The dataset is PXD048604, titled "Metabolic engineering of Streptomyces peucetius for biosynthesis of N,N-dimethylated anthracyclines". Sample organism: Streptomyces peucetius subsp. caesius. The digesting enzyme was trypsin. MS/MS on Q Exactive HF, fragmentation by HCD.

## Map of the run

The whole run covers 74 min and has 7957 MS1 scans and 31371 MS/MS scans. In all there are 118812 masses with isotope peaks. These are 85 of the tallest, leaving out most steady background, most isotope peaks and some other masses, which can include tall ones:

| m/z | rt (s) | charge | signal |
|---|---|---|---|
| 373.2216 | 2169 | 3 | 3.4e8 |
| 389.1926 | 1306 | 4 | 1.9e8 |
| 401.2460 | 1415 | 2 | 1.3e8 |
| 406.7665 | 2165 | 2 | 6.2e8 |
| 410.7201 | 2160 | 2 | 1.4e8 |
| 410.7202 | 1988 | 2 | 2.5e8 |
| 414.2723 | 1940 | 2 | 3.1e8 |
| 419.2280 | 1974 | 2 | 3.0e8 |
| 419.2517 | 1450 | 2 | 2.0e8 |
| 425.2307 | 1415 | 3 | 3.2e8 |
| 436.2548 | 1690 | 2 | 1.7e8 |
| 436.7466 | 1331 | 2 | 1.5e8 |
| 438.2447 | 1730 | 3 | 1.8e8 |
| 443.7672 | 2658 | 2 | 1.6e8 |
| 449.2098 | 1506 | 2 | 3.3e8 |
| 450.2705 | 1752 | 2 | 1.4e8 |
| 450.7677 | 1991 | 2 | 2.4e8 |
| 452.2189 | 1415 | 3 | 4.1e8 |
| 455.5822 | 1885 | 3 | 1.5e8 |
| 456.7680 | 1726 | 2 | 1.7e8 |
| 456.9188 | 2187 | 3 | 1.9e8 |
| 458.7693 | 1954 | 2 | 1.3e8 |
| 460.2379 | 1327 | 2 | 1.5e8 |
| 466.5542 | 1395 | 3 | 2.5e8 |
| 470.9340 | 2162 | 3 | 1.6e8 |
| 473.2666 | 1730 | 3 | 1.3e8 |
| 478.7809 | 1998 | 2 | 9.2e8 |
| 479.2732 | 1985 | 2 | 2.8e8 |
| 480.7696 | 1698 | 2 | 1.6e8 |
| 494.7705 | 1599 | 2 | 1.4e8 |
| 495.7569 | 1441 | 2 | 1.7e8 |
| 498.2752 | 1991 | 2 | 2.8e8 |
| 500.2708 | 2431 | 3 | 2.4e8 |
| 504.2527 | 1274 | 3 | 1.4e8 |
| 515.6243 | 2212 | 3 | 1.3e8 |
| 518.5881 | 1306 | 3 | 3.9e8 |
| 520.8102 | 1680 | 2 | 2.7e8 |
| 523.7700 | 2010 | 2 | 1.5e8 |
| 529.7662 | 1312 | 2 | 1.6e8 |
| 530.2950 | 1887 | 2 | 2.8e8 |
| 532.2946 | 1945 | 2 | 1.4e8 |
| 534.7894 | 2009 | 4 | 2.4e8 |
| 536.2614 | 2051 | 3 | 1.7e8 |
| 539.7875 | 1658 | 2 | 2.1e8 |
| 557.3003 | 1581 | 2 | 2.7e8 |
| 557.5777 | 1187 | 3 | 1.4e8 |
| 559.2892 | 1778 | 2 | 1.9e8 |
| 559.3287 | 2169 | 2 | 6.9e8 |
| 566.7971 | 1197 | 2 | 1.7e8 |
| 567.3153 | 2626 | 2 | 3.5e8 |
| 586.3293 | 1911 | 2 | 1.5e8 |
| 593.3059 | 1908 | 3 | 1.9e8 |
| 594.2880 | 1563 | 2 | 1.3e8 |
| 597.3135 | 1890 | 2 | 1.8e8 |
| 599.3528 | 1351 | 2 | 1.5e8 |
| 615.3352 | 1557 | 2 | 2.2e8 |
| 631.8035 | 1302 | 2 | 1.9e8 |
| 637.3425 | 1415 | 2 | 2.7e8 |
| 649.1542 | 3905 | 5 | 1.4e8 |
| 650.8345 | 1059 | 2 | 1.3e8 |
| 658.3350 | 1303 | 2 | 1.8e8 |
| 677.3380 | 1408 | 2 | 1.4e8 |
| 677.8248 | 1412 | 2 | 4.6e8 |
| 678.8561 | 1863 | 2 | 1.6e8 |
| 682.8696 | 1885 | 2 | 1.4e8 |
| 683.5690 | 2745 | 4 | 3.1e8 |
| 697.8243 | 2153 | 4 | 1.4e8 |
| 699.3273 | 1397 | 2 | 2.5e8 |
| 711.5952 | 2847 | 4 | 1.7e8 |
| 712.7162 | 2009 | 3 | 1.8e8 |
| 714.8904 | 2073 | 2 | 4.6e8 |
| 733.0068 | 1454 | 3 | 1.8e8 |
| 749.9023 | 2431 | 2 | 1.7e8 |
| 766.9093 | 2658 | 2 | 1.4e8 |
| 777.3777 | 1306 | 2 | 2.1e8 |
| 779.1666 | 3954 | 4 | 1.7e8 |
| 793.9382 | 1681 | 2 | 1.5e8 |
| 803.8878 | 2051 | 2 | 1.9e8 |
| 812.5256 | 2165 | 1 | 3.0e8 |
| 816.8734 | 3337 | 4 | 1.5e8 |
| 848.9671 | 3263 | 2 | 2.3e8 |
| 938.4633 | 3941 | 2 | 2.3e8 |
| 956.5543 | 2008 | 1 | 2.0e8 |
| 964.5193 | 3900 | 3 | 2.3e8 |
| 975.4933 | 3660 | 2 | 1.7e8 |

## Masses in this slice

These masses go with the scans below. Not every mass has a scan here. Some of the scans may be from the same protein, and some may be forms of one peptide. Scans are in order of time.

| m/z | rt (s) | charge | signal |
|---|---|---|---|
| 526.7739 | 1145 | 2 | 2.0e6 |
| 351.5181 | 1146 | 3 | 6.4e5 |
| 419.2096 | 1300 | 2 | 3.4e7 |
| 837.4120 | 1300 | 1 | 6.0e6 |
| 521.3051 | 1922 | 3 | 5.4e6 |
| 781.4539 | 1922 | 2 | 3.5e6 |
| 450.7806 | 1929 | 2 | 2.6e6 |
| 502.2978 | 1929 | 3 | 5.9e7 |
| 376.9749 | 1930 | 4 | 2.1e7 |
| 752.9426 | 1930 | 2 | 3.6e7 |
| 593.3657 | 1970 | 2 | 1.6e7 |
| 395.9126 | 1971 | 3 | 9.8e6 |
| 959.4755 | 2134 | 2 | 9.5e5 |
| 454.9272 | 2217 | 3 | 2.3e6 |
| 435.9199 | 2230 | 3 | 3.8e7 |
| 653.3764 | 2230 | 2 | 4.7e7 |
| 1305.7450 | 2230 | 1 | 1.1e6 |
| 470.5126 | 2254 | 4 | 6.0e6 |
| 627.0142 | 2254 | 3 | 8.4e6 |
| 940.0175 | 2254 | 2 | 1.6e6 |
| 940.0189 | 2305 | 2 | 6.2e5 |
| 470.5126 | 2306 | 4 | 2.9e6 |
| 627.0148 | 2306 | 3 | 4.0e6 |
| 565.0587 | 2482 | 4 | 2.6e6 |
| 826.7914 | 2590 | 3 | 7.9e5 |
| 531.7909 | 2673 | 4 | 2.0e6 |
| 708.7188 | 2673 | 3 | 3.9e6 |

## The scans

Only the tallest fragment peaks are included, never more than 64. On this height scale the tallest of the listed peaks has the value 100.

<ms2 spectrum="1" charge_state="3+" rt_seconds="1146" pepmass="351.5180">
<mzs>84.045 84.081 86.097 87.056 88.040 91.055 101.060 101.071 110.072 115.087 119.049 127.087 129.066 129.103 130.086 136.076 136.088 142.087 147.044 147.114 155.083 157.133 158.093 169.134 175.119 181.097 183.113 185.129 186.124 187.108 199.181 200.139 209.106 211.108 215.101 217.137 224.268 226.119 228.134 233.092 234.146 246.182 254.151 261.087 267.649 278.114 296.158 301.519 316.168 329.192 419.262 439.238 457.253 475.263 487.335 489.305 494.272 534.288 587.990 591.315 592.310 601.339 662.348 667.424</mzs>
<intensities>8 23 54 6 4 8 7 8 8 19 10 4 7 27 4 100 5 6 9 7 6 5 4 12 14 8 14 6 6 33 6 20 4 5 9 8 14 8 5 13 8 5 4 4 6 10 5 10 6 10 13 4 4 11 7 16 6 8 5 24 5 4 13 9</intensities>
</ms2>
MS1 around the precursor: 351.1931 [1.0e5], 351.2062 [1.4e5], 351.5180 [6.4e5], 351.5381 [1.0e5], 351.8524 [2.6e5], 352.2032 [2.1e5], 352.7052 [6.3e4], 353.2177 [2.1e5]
Putative IDs:
#1 YNLAGN(deam)GKSK (high)
Peak assignments:
84.081	imm K-NH3
86.097	imm L/I
87.056	imm N
129.103	y1-H2O+
130.086	y1-NH3+
136.076	imm Y
147.114	y1+
234.146	y2+
261.087	b2-NH3+
267.649	y5++
278.114	b2+
296.158	y6++
419.262	y4+
534.288	y5+
591.315	y6+
662.348	y7+

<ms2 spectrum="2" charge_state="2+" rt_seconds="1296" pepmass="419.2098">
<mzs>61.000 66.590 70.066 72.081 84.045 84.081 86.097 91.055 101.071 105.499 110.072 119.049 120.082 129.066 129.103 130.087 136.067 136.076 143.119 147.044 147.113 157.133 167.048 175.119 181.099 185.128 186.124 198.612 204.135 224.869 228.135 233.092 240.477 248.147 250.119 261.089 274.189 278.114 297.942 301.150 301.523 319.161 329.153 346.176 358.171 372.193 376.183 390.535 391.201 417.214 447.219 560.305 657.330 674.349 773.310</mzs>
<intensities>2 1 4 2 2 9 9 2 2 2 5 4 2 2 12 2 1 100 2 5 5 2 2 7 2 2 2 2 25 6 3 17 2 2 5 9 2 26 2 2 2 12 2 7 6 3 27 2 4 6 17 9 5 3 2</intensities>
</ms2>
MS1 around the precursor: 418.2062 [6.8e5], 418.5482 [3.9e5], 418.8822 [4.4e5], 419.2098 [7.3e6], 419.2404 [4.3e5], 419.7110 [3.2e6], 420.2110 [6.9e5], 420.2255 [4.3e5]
Compared with scan 1, this peptide measures about 215.13 Da lighter. Shared peaks include scan 1's b2+ and y1+. Moved by the same mass: scan 1's y4+ to 204.135 (y2+ here), y5+ to 319.161 (y3+ here), y6+ to 376.183 (y4+ here), y7+ to 447.219 (y5+ here).
Putative IDs:
#1 YNLAGN(deam)GK (high)
Peak assignments:
84.081	imm K-NH3
86.097	imm L/I
101.071	int AG-CO
129.066	int AG
129.103	y1-H2O+
130.087	y1-NH3+
136.076	imm Y
147.113	y1+
157.133	int LA-CO
185.128	int LA
186.124	y2-H2O+
204.135	y2+
228.135	int NL
250.119	a2+
261.089	b2-NH3+
278.114	b2+
301.150	y3-H2O+
319.161	y3+
358.171	y4-H2O+
376.183	y4+
391.201	b3+
447.219	y5+
560.305	y6+
674.349	y7+

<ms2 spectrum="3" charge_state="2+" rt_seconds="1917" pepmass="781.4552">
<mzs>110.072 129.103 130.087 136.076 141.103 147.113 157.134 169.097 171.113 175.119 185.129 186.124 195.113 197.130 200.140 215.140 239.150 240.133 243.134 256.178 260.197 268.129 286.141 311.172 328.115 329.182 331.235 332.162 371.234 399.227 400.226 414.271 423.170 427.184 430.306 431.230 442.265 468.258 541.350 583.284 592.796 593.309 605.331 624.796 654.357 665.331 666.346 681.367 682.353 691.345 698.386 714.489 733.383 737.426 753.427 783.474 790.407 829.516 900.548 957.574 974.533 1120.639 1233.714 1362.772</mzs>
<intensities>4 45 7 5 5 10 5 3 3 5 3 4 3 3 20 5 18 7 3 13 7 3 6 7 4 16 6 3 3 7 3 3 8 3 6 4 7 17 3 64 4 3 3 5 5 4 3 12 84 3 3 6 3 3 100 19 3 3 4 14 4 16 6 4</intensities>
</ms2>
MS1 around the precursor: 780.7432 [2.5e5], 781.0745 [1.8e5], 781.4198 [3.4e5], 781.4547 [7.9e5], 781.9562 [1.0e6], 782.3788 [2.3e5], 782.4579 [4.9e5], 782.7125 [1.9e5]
Putative IDs:
#1 AKEIYGADK(cam)VVALK (medium)
Peak assignments:
129.103	y1-H2O+
130.087	y1-NH3+
136.076	imm Y
147.113	y1+
200.140	b2+
260.197	y2+
311.172	b3-H2O+
329.182	b3+
331.235	y3+
414.271	a4+
430.306	y4+
442.265	b4+
605.331	b5+
714.489	y6+
733.383	b7+
737.426	y13-NH3++
829.516	y7+
900.548	y8+
957.574	y9+
1120.639	y10+
1233.714	y11+
1362.772	y12+

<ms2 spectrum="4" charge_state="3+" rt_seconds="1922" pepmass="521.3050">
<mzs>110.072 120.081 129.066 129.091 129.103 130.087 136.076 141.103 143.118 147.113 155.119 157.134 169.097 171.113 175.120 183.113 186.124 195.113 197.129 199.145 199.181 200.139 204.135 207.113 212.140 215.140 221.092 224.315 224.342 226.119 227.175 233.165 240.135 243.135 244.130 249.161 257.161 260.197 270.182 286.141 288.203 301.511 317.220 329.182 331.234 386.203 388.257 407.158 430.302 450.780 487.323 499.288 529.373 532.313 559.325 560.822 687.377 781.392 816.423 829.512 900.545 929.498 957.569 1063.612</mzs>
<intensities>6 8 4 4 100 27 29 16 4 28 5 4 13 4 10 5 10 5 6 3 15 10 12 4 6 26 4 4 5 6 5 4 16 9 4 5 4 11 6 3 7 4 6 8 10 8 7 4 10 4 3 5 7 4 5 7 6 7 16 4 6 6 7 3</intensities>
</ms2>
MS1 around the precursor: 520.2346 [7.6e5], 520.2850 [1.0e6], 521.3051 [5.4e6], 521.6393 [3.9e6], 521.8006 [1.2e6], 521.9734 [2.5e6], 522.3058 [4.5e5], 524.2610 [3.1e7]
Putative IDs:
#1 (cam)-AKEIYGADKVVALK (low)
#2 AK(cam)EIYGADKVVALK (very low)
#3 AKEIYGADK(cam)VVALK (very low)
Positional isomers that this scan does not fully resolve.
Peak assignments (top candidate):
120.081	b2-H2O++
129.066	b1+
129.103	y1-H2O+
130.087	y1-NH3+
136.076	imm Y
147.113	y1+
240.135	b2-NH3+
257.161	b2+
260.197	y2+
270.182	int VVA
331.234	y3+
386.203	b3+
407.158	int YGAD
430.302	y4+
450.780	y9++
499.288	b4+
529.373	y5+
532.313	y10++
900.545	y9+
1063.612	y10+

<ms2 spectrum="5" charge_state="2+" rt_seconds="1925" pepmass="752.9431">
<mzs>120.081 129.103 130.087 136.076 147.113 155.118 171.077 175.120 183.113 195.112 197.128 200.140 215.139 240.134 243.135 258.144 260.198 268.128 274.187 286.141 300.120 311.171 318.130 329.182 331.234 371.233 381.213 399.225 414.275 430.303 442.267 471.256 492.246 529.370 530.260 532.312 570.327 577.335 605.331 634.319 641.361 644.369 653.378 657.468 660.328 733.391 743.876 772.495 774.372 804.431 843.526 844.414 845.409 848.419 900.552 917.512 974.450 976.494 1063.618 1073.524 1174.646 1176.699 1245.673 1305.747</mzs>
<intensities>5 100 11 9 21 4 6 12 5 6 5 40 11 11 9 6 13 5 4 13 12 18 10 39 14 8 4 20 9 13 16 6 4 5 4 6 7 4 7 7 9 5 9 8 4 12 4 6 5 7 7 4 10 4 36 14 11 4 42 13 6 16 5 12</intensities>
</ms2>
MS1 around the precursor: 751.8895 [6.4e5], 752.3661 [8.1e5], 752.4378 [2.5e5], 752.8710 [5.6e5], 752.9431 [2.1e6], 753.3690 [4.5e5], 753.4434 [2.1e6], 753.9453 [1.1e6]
Putative IDs:
#1 AKEIYGADKVVALK (high)
Peak assignments:
129.103	y1-H2O+
130.087	y1-NH3+
136.076	imm Y
147.113	y1+
183.113	b2-NH3+
200.140	b2+
215.139	int EI-CO
240.134	int KE-H2O
243.135	int EI
258.144	int KE
260.198	y2+
311.171	b3-H2O+
329.182	b3+
331.234	y3+
414.275	a4+
430.303	y4+
442.267	b4+
529.370	y5+
532.312	y10++
577.335	a5+
605.331	b5+
644.369	y12-H2O++
653.378	y12++
657.468	y6+
733.391	b7+
772.495	y7+
843.526	y8+
848.419	b8+
900.552	y9+
1063.618	y10+
1174.646	b11+
1176.699	y11+
1305.747	y12+
Probably co-isolated: TSEIVEANAEDVAR [z=2] - y1+ 175.120, b3+ 318.130, y6+ 660.328, y7+ 774.372, y8+ 845.409, y9+ 974.450, y10+ 1073.524

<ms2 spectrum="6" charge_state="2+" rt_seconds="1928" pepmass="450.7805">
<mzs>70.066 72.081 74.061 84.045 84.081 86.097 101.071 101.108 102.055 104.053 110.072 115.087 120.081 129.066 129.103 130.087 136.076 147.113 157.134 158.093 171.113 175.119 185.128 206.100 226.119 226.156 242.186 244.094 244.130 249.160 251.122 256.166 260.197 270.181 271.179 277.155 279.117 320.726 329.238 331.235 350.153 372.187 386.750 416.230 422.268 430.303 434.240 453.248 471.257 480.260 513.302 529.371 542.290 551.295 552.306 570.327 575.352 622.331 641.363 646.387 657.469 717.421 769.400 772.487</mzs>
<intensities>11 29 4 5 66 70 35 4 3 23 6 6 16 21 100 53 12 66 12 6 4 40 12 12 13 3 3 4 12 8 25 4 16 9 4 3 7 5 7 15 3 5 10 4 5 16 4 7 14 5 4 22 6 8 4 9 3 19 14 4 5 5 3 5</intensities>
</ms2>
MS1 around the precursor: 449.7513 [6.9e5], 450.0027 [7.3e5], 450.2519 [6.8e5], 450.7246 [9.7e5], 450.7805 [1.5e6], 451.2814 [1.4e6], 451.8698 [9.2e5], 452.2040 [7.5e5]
Relative to scan 5, this peptide measures about 604.33 Da lighter. The two peak together, so the shorter may have broken off the longer in the ion source. Shared peaks include that scan's y1+, y2+, y3+, y4+, y5+, y6+ and y7+. Moved by the same mass: scan 5's b7+ to 129.066 (b2+ here), b8+ to 244.094 (b3+ here), b11+ to 570.327 (b6+ here).
Putative IDs:
#1 GADKVVALK (high)
Peak assignments:
72.081	imm V
84.081	imm K-NH3
86.097	imm L/I
101.071	a2+
101.108	imm K
129.066	b2+
129.103	y1-H2O+
130.087	y1-NH3+
147.113	y1+
157.134	int AL-CO
171.113	int VA
185.128	int AL
242.186	y2-H2O+
244.094	b3+
244.130	int DK
260.197	y2+
270.181	int VVA
277.155	b6-NH3++
320.726	y6-NH3++
329.238	y6++
331.235	y3+
372.187	b4+
386.750	y7++
422.268	y8++
430.303	y4+
453.248	b5-H2O+
471.257	b5+
529.371	y5+
570.327	b6+
641.363	b7+
657.469	y6+
772.487	y7+

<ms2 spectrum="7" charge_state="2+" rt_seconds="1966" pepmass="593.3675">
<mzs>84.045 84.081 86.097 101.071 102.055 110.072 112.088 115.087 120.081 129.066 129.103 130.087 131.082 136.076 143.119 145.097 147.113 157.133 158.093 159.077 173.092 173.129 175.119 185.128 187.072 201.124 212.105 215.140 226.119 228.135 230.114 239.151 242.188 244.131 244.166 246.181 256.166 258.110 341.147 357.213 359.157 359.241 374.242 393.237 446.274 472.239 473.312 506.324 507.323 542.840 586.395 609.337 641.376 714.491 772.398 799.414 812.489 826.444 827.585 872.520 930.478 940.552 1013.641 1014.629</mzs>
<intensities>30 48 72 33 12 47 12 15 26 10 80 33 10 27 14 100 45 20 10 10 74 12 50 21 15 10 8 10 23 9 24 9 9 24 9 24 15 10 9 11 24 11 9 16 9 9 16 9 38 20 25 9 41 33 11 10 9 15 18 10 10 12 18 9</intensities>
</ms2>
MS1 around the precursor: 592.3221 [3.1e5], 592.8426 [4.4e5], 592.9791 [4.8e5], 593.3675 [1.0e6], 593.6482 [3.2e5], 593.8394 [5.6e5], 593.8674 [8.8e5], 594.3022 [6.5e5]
Putative IDs:
#1 TAGEIKLVQVK (high)
Peak assignments:
84.045	imm E-H2O
84.081	imm K-NH3
86.097	imm L/I
101.071	imm Q
102.055	imm E
129.066	int AG
129.103	y1-H2O+
130.087	y1-NH3+
145.097	a2+
147.113	y1+
159.077	int GE-CO
173.092	b2+
187.072	int GE
212.105	b3-H2O+
228.135	int VQ
230.114	b3+
242.188	int IK
246.181	y2+
258.110	int AGE
341.147	b4-H2O+
357.213	b7++
359.157	b4+
374.242	y3+
472.239	b5+
473.312	y4+
507.323	y9++
542.840	y10++
586.395	y5+
714.491	y6+
812.489	b8+
827.585	y7+
940.552	b9+
1013.641	y9+

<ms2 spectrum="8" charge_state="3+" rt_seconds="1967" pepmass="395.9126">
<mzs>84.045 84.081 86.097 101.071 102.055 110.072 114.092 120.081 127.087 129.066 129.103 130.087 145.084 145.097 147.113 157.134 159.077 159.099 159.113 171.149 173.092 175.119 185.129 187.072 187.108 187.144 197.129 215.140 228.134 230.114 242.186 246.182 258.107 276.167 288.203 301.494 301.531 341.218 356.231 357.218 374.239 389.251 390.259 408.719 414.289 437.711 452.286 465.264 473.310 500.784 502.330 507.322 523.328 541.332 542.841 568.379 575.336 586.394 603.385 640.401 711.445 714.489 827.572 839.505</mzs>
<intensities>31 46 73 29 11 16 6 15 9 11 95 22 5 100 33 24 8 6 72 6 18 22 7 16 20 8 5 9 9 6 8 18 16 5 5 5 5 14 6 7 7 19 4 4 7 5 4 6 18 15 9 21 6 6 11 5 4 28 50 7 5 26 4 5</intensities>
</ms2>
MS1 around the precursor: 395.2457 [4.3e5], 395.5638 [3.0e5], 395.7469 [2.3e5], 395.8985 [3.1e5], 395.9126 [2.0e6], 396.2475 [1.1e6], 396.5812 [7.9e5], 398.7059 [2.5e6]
Same neutral mass as scan 7, at another charge and at about the same time. Shared peaks include that scan's y2+, y3+, y4+, y5+, y6+, y7+, y9++ and y10++.
Putative IDs:
#1 TAGEIKLVQVK (high)
Peak assignments:
84.045	imm E-H2O
84.081	imm K-NH3
86.097	imm L/I
101.071	imm Q
102.055	imm E
129.103	y1-H2O+
130.087	y1-NH3+
145.097	a2+
147.113	y1+
173.092	b2+
230.114	b3+
246.182	y2+
258.107	int AGE
341.218	int LVQ
356.231	y3-H2O+
357.218	b7++
374.239	y3+
414.289	y7++
473.310	y4+
507.322	y9++
542.841	y10++
586.394	y5+
714.489	y6+
827.572	y7+

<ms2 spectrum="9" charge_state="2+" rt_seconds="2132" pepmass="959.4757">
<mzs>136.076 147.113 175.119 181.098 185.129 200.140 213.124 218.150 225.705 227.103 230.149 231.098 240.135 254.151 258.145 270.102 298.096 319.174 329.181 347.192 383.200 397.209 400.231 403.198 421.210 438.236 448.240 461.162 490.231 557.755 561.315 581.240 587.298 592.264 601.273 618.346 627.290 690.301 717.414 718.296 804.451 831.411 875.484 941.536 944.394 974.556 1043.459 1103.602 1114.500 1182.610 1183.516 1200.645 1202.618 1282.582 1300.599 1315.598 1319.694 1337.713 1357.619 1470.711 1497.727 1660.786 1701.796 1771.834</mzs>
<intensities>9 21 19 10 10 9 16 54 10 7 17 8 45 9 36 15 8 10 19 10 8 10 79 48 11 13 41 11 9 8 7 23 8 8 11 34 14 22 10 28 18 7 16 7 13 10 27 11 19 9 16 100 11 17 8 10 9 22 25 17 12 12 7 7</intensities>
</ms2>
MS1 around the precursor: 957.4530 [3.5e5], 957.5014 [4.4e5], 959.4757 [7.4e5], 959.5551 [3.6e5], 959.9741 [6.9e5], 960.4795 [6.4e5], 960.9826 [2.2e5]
Putative IDs:
#1 (cam)-VTYC(cam)HPEVASVGITEAK (medium)
Peak assignments:
136.076	imm Y
147.113	y1+
200.140	y2-H2O+
218.150	y2+
227.103	int PE
230.149	a2+
231.098	int TE
240.135	b2-H2O+
258.145	b2+
270.102	int C(cam)H-CO
298.096	int C(cam)H
329.181	y3-H2O+
347.192	y3+
397.209	int PEVA
403.198	b3-H2O+
421.210	b3+
448.240	y4+
461.162	int YC(cam)H
557.755	b9++
561.315	y5+
581.240	b4+
592.264	b10-H2O++
601.273	b10++
618.346	y6+
690.301	a5+
717.414	y7+
718.296	b5+
804.451	y8+
875.484	y9+
944.394	b7+
974.556	y10+
1043.459	b8+
1103.602	y11+
1114.500	b9+
1183.516	b10-H2O+
1200.645	y12+
1282.582	b11-H2O+
1300.599	b11+
1319.694	y13-H2O+
1337.713	y13+
1357.619	b12+
1470.711	b13+
1497.727	y14+
1660.786	y15+
1771.834	b16+

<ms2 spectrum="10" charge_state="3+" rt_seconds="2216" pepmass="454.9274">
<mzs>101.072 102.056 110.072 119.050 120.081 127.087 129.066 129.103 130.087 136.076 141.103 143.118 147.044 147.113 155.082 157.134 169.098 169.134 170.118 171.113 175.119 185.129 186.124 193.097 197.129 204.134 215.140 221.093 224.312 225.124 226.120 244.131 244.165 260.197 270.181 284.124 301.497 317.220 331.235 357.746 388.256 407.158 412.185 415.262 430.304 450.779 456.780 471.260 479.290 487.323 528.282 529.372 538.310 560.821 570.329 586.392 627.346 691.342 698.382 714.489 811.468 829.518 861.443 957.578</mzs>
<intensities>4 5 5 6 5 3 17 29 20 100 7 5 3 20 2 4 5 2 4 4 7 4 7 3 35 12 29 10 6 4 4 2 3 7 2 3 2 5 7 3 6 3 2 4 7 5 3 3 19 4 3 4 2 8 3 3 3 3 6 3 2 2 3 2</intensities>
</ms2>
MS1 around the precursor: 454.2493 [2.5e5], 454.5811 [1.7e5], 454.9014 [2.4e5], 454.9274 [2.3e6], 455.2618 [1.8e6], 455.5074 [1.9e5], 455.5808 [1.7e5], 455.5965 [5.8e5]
Compared with scan 5, the neutral mass is about 142.11 Da lighter. Shared peaks include that scan's y1+, y2+, y3+, y4+ and y5+.
Putative IDs:
#1 EIYGADK(cam)VVALK (medium)
Peak assignments:
101.072	int GA-CO
102.056	a1+
129.066	int GA
129.103	y1-H2O+
130.087	y1-NH3+
136.076	imm Y
143.118	int VA-CO
147.113	y1+
157.134	int AL-CO
171.113	int VA
185.129	int AL
193.097	int YG-CO
215.140	a2+
221.093	int YG
225.124	b2-H2O+
260.197	y2+
270.181	int VVA
331.235	y3+
357.746	y6++
407.158	int YGAD
415.262	y7++
430.304	y4+
450.779	y8++
471.260	int ADK(cam)V
479.290	y9++
529.372	y5+
560.821	y10++
714.489	y6+
829.518	y7+
957.578	y9+

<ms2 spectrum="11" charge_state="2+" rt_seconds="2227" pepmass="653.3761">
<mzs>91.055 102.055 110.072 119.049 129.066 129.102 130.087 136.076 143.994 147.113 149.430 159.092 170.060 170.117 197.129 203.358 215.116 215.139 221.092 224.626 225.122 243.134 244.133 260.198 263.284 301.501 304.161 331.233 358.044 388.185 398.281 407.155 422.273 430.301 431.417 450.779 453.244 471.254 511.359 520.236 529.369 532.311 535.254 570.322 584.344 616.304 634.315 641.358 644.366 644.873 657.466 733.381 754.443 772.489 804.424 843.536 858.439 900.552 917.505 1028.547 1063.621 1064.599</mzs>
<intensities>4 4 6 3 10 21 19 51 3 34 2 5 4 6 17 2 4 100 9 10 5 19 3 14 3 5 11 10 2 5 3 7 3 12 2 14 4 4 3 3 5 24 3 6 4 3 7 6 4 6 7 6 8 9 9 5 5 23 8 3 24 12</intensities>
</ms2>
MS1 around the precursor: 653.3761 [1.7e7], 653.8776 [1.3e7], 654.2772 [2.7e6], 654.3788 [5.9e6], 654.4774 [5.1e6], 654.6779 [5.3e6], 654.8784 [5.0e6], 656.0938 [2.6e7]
Compared with scan 5, this peptide measures about 199.13 Da lighter. Recurring here: that scan's y4+, y5+, y6+, y7+, y8+, y9+, y10+ and y10++. Moved by the same mass: that scan's b4+ to 243.134 (b2+ here).
Putative IDs:
#1 EIYGADKVVALK (high)
Peak assignments:
102.055	a1+
129.066	int GA
129.102	y1-H2O+
130.087	y1-NH3+
136.076	imm Y
147.113	y1+
215.139	a2+
221.092	int YG
225.122	b2-H2O+
243.134	b2+
260.198	y2+
331.233	y3+
388.185	b3-H2O+
407.155	int YGAD
422.273	y8++
430.301	y4+
450.779	y9++
529.369	y5+
532.311	y10++
644.366	precursor-H2O++
644.873	precursor-H2O++ M+1
657.466	y6+
772.489	y7+
843.536	y8+
858.439	b8-H2O+
900.552	y9+
1028.547	b10-H2O+
1063.621	y10+

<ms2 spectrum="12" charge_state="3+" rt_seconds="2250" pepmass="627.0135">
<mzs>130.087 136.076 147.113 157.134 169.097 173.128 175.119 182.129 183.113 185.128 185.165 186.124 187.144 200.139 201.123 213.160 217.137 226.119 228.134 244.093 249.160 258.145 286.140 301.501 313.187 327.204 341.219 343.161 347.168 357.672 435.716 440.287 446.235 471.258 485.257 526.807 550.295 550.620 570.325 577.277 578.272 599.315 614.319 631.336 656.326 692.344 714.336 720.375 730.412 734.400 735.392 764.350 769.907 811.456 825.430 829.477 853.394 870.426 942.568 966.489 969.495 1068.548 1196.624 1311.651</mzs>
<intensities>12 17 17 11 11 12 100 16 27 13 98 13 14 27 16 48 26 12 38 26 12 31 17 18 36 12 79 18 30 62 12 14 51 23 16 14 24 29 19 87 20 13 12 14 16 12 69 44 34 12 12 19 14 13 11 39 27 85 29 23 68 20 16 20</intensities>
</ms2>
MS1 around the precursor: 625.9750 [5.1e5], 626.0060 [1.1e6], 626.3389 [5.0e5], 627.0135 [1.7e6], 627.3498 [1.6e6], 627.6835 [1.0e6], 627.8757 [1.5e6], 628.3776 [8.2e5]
Putative IDs:
#1 LVQVKDGAVVGVHMVGDR (high)
Peak assignments:
175.119	y1+
185.165	a2+
200.139	int VQ-CO
213.160	b2+
228.134	int VQ
244.093	int DGA
327.204	int VQV
341.219	b3+
343.161	int DGAV
347.168	y3+
357.672	y6++
435.716	y8++
440.287	b4+
446.235	y4+
471.258	int QVKD
577.277	y5+
656.326	y13++
714.336	y6+
720.375	y14++
769.907	y15++
825.430	y16-NH3++
853.394	y8-NH3+
870.426	y8+
969.495	y9+
1196.624	y12+
1311.651	y13+
Probably co-isolated: IAQLVVQQVEK [z=2] - y1+ 147.113, b2+ 185.128, b3+ 313.187, y6+ 730.412, y7+ 829.477, y8+ 942.568

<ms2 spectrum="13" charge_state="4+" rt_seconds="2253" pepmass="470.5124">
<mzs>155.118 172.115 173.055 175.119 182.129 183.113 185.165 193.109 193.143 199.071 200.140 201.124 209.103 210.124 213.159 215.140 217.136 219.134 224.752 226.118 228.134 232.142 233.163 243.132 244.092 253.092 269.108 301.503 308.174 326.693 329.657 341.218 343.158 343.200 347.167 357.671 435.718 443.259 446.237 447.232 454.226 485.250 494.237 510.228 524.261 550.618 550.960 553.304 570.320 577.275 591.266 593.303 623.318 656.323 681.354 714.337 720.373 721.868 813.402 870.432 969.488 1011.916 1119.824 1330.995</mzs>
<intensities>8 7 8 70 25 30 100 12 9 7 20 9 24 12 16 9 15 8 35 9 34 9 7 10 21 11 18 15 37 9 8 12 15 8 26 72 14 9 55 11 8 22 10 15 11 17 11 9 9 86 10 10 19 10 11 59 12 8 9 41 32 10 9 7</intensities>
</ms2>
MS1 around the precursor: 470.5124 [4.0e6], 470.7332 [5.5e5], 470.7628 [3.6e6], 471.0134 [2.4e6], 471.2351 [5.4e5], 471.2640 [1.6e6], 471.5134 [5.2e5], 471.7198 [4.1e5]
Same neutral mass as scan 12, in a different charge state and at about the same time. Shared peaks include scan 12's y5+, y6+, y6++, y8+, y8++, y9+, y13++ and y14++.
Putative IDs:
#1 LVQVKDGAVVGVHMVGDR (high)
Peak assignments:
173.055	int DG
175.119	y1+
185.165	a2+
200.140	int VQ-CO
213.159	b2+
228.134	int VQ
244.092	int DGA
269.108	int HM
341.218	b3+
343.158	int DGAV
343.200	int VKD
347.167	y3+
357.671	y6++
435.718	y8++
446.237	y4+
485.250	y9++
577.275	y5+
656.323	y13++
714.337	y6+
720.373	y14++
813.402	y7+
870.432	y8+
969.488	y9+

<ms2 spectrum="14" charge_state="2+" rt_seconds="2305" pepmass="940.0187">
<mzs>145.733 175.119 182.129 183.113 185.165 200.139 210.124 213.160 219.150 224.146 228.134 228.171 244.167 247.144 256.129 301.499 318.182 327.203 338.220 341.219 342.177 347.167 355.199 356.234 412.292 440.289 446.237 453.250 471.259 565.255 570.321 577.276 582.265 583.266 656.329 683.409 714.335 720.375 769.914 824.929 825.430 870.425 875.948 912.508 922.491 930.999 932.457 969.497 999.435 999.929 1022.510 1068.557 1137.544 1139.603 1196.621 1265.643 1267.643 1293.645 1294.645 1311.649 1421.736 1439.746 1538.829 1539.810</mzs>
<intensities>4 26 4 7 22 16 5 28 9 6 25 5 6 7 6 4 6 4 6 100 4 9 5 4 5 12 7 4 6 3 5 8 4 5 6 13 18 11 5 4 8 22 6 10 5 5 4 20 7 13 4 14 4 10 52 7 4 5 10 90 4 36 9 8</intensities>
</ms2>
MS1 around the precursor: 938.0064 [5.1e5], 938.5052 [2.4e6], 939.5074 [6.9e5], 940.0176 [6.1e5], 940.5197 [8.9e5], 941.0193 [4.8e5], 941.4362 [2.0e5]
The same neutral mass as scan 13, at another charge. The peaks in common include that scan's y3+, y4+, y5+, y6+, y8+, y9+, y13++ and y14++.
Putative IDs:
#1 LVQVKDGAVVGVHMVGDR (high)
Peak assignments:
175.119	y1+
185.165	a2+
200.139	int VQ-CO
213.160	b2+
228.134	int VQ
228.171	int VK
327.203	int VQV
341.219	b3+
347.167	y3+
412.292	a4+
440.289	b4+
446.237	y4+
471.259	int QVKD
577.276	y5+
656.329	y13++
683.409	b6+
714.335	y6+
720.375	y14++
769.914	y15++
824.929	y16-H2O++
825.430	y16-NH3++
870.425	y8+
969.497	y9+
1068.557	y10+
1139.603	y11+
1196.621	y12+
1293.645	y13-H2O+
1311.649	y13+
1421.736	y14-H2O+
1439.746	y14+
1538.829	y15+

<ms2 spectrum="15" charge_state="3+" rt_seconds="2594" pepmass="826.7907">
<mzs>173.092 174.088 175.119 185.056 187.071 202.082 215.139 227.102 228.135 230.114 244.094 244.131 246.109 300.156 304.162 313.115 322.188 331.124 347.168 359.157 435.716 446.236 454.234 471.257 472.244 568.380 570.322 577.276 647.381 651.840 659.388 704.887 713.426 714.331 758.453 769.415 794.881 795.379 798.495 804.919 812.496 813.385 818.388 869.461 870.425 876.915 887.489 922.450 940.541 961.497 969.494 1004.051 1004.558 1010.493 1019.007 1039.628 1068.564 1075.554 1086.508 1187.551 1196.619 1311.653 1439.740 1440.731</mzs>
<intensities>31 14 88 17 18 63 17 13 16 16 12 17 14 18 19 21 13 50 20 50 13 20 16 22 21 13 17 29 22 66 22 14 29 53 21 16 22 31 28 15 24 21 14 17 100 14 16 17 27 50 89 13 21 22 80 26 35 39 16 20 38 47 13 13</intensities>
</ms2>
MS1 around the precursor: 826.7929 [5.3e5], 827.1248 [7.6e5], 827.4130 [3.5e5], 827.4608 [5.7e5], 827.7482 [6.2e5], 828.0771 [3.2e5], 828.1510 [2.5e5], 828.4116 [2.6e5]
Compared with scan 14, this peptide measures about 599.33 Da heavier. Shared peaks include scan 14's y5+, y6+, y8+, y9+, y10+, y12+, y13+ and y14+. Shifted by that mass: that scan's b2+ to 812.496 (b8+ here), b3+ to 940.541 (b9+ here), b4+ to 1039.628 (b10+ here).
Putative IDs:
#1 TAGEIKLVQVKDGAVVGVHMVGDR (high)
Peak assignments:
173.092	b2+
174.088	y3++
175.119	y1+
187.071	int GE
228.135	int VQ
230.114	b3+
244.094	int DGA
244.131	int KD
300.156	int GEI
347.168	y3+
359.157	b4+
435.716	y8++
446.236	y4+
454.234	b5-H2O+
471.257	int QVKD
472.244	b5+
577.276	y5+
713.426	b7+
714.331	y6+
812.496	b8+
870.425	y8+
940.541	b9+
969.494	y9+
1004.051	y19++
1004.558	y19++ M+1
1039.628	b10+
1068.564	y10+
1196.619	y12+
1311.653	y13+
1439.740	y14+
1440.731	y14+ M+1

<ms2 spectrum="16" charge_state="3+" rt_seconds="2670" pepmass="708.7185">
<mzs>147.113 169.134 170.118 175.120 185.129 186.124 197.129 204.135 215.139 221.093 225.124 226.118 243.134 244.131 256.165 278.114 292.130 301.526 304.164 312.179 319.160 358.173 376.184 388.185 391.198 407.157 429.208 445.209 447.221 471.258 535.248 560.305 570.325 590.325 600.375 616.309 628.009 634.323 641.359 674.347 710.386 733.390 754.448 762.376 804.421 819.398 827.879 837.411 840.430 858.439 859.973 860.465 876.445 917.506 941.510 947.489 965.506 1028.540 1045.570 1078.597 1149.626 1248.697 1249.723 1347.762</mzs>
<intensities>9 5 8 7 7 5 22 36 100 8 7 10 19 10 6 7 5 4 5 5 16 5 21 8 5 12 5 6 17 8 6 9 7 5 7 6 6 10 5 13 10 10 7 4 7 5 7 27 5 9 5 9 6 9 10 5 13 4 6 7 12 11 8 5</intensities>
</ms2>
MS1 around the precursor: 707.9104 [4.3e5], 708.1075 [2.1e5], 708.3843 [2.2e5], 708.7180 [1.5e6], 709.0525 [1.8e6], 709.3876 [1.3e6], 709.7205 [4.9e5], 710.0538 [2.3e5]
Relative to scan 2, this peptide measures about 1286.73 Da heavier. Shared peaks include that scan's y1+, y2+, y3+, y4+, y5+, y6+ and y7+.
Putative IDs:
#1 EIYGADKVVALKYNLAGN(deam)GK (high)
Peak assignments:
147.113	y1+
185.129	int AL
186.124	y2-H2O+
204.135	y2+
215.139	a2+
221.093	int YG
225.124	b2-H2O+
243.134	b2+
244.131	int DK
278.114	int YN
292.130	int YGA
319.160	y3+
358.173	y4-H2O+
376.184	y4+
388.185	b3-H2O+
391.198	int YNL
407.157	int YGAD
445.209	b4-H2O+
447.221	y5+
560.305	y6+
628.009	y18+++
674.347	y7+
837.411	y8+
858.439	b8-H2O+
859.973	y17++
876.445	b8+
941.510	y18++
965.506	y9+
1028.540	b10-H2O+
1078.597	y10+
1149.626	y11+
1248.697	y12+
1347.762	y13+

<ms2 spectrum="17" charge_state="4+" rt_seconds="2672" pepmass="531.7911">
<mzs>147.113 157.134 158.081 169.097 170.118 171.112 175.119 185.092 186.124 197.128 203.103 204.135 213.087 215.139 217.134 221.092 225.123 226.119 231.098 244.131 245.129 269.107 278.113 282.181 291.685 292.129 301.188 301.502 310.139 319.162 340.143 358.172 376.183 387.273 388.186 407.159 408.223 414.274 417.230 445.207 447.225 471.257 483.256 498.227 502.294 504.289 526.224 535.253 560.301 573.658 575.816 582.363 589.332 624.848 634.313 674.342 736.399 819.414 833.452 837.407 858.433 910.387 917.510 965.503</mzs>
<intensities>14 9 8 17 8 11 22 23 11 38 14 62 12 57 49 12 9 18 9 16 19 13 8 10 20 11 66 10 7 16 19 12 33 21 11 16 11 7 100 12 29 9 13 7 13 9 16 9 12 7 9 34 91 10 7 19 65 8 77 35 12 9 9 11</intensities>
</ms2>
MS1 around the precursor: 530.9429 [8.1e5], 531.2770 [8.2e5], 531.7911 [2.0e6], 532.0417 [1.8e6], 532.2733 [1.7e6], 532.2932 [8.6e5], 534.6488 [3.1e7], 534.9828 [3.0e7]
The same neutral mass as scan 16, at another charge and at about the same time. The peaks in common include scan 16's y2+, y3+, y4+, y5+, y6+, y7+, y8+ and y9+.
Putative IDs:
#1 EIYGADKVVALKYNLAGN(deam)GK (high)
Peak assignments:
147.113	y1+
186.124	y2-H2O+
204.135	y2+
215.139	a2+
225.123	b2-H2O+
292.129	int YGA
319.162	y3+
358.172	y4-H2O+
376.183	y4+
388.186	b3-H2O+
407.159	int YGAD
445.207	b4-H2O+
447.225	y5+
471.257	y18++++
483.256	y9++
560.301	y6+
573.658	y17+++
624.848	y12++
674.342	y7+
837.407	y8+
858.433	b8-H2O+
965.503	y9+

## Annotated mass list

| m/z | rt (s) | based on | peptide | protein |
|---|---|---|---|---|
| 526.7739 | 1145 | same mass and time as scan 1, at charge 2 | YNLAGN(deam)GKSK | lpdA |
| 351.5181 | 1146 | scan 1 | YNLAGN(deam)GKSK | lpdA |
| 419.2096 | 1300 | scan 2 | YNLAGN(deam)GK | lpdA |
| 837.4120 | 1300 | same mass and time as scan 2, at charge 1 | YNLAGN(deam)GK | lpdA |
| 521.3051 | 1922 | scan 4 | (cam)-AKEIYGADKVVALK (uncertain) | lpdA, if the peptide is right |
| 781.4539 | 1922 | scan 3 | AKEIYGADK(cam)VVALK (uncertain) | lpdA, if the peptide is right |
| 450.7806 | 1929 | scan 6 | GADKVVALK | lpdA |
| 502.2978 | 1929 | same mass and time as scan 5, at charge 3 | AKEIYGADKVVALK | lpdA |
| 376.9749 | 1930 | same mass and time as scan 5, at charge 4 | AKEIYGADKVVALK | lpdA |
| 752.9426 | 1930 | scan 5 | AKEIYGADKVVALK | lpdA |
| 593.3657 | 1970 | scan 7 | TAGEIKLVQVK | lpdA |
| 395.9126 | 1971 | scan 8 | TAGEIKLVQVK | lpdA |
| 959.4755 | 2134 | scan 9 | (cam)-VTYC(cam)HPEVASVGITEAK (uncertain) | lpdA, if the peptide is right |
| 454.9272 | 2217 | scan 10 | EIYGADK(cam)VVALK (uncertain) | lpdA, if the peptide is right |
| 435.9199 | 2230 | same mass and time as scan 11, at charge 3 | EIYGADKVVALK | lpdA |
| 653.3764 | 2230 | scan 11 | EIYGADKVVALK | lpdA |
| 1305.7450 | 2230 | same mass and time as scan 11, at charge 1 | EIYGADKVVALK | lpdA |
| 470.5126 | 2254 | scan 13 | LVQVKDGAVVGVHMVGDR | lpdA |
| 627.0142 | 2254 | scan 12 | LVQVKDGAVVGVHMVGDR | lpdA |
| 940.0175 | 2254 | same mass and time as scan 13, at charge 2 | LVQVKDGAVVGVHMVGDR | lpdA |
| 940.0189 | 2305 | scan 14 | LVQVKDGAVVGVHMVGDR | lpdA |
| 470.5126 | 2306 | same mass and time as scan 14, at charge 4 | LVQVKDGAVVGVHMVGDR | lpdA |
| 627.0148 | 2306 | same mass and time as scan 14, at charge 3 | LVQVKDGAVVGVHMVGDR | lpdA |
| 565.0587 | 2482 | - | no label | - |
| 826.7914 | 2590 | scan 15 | TAGEIKLVQVKDGAVVGVHMVGDR | lpdA |
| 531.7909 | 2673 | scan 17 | EIYGADKVVALKYNLAGN(deam)GK | lpdA |
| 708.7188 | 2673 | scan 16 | EIYGADKVVALKYNLAGN(deam)GK | lpdA |

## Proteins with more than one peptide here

- Scans 1, 2, 5, 6, 7, 8, 11, 12, 13, 14, 15, 16 and 17: 9 peptides of Dihydrolipoyl dehydrogenase (lpdA, A0ABY6I409). These scans cover residues 361-384 and 388-411 of its 462 residues. Scans 3, 4, 9 and 10 may belong here too.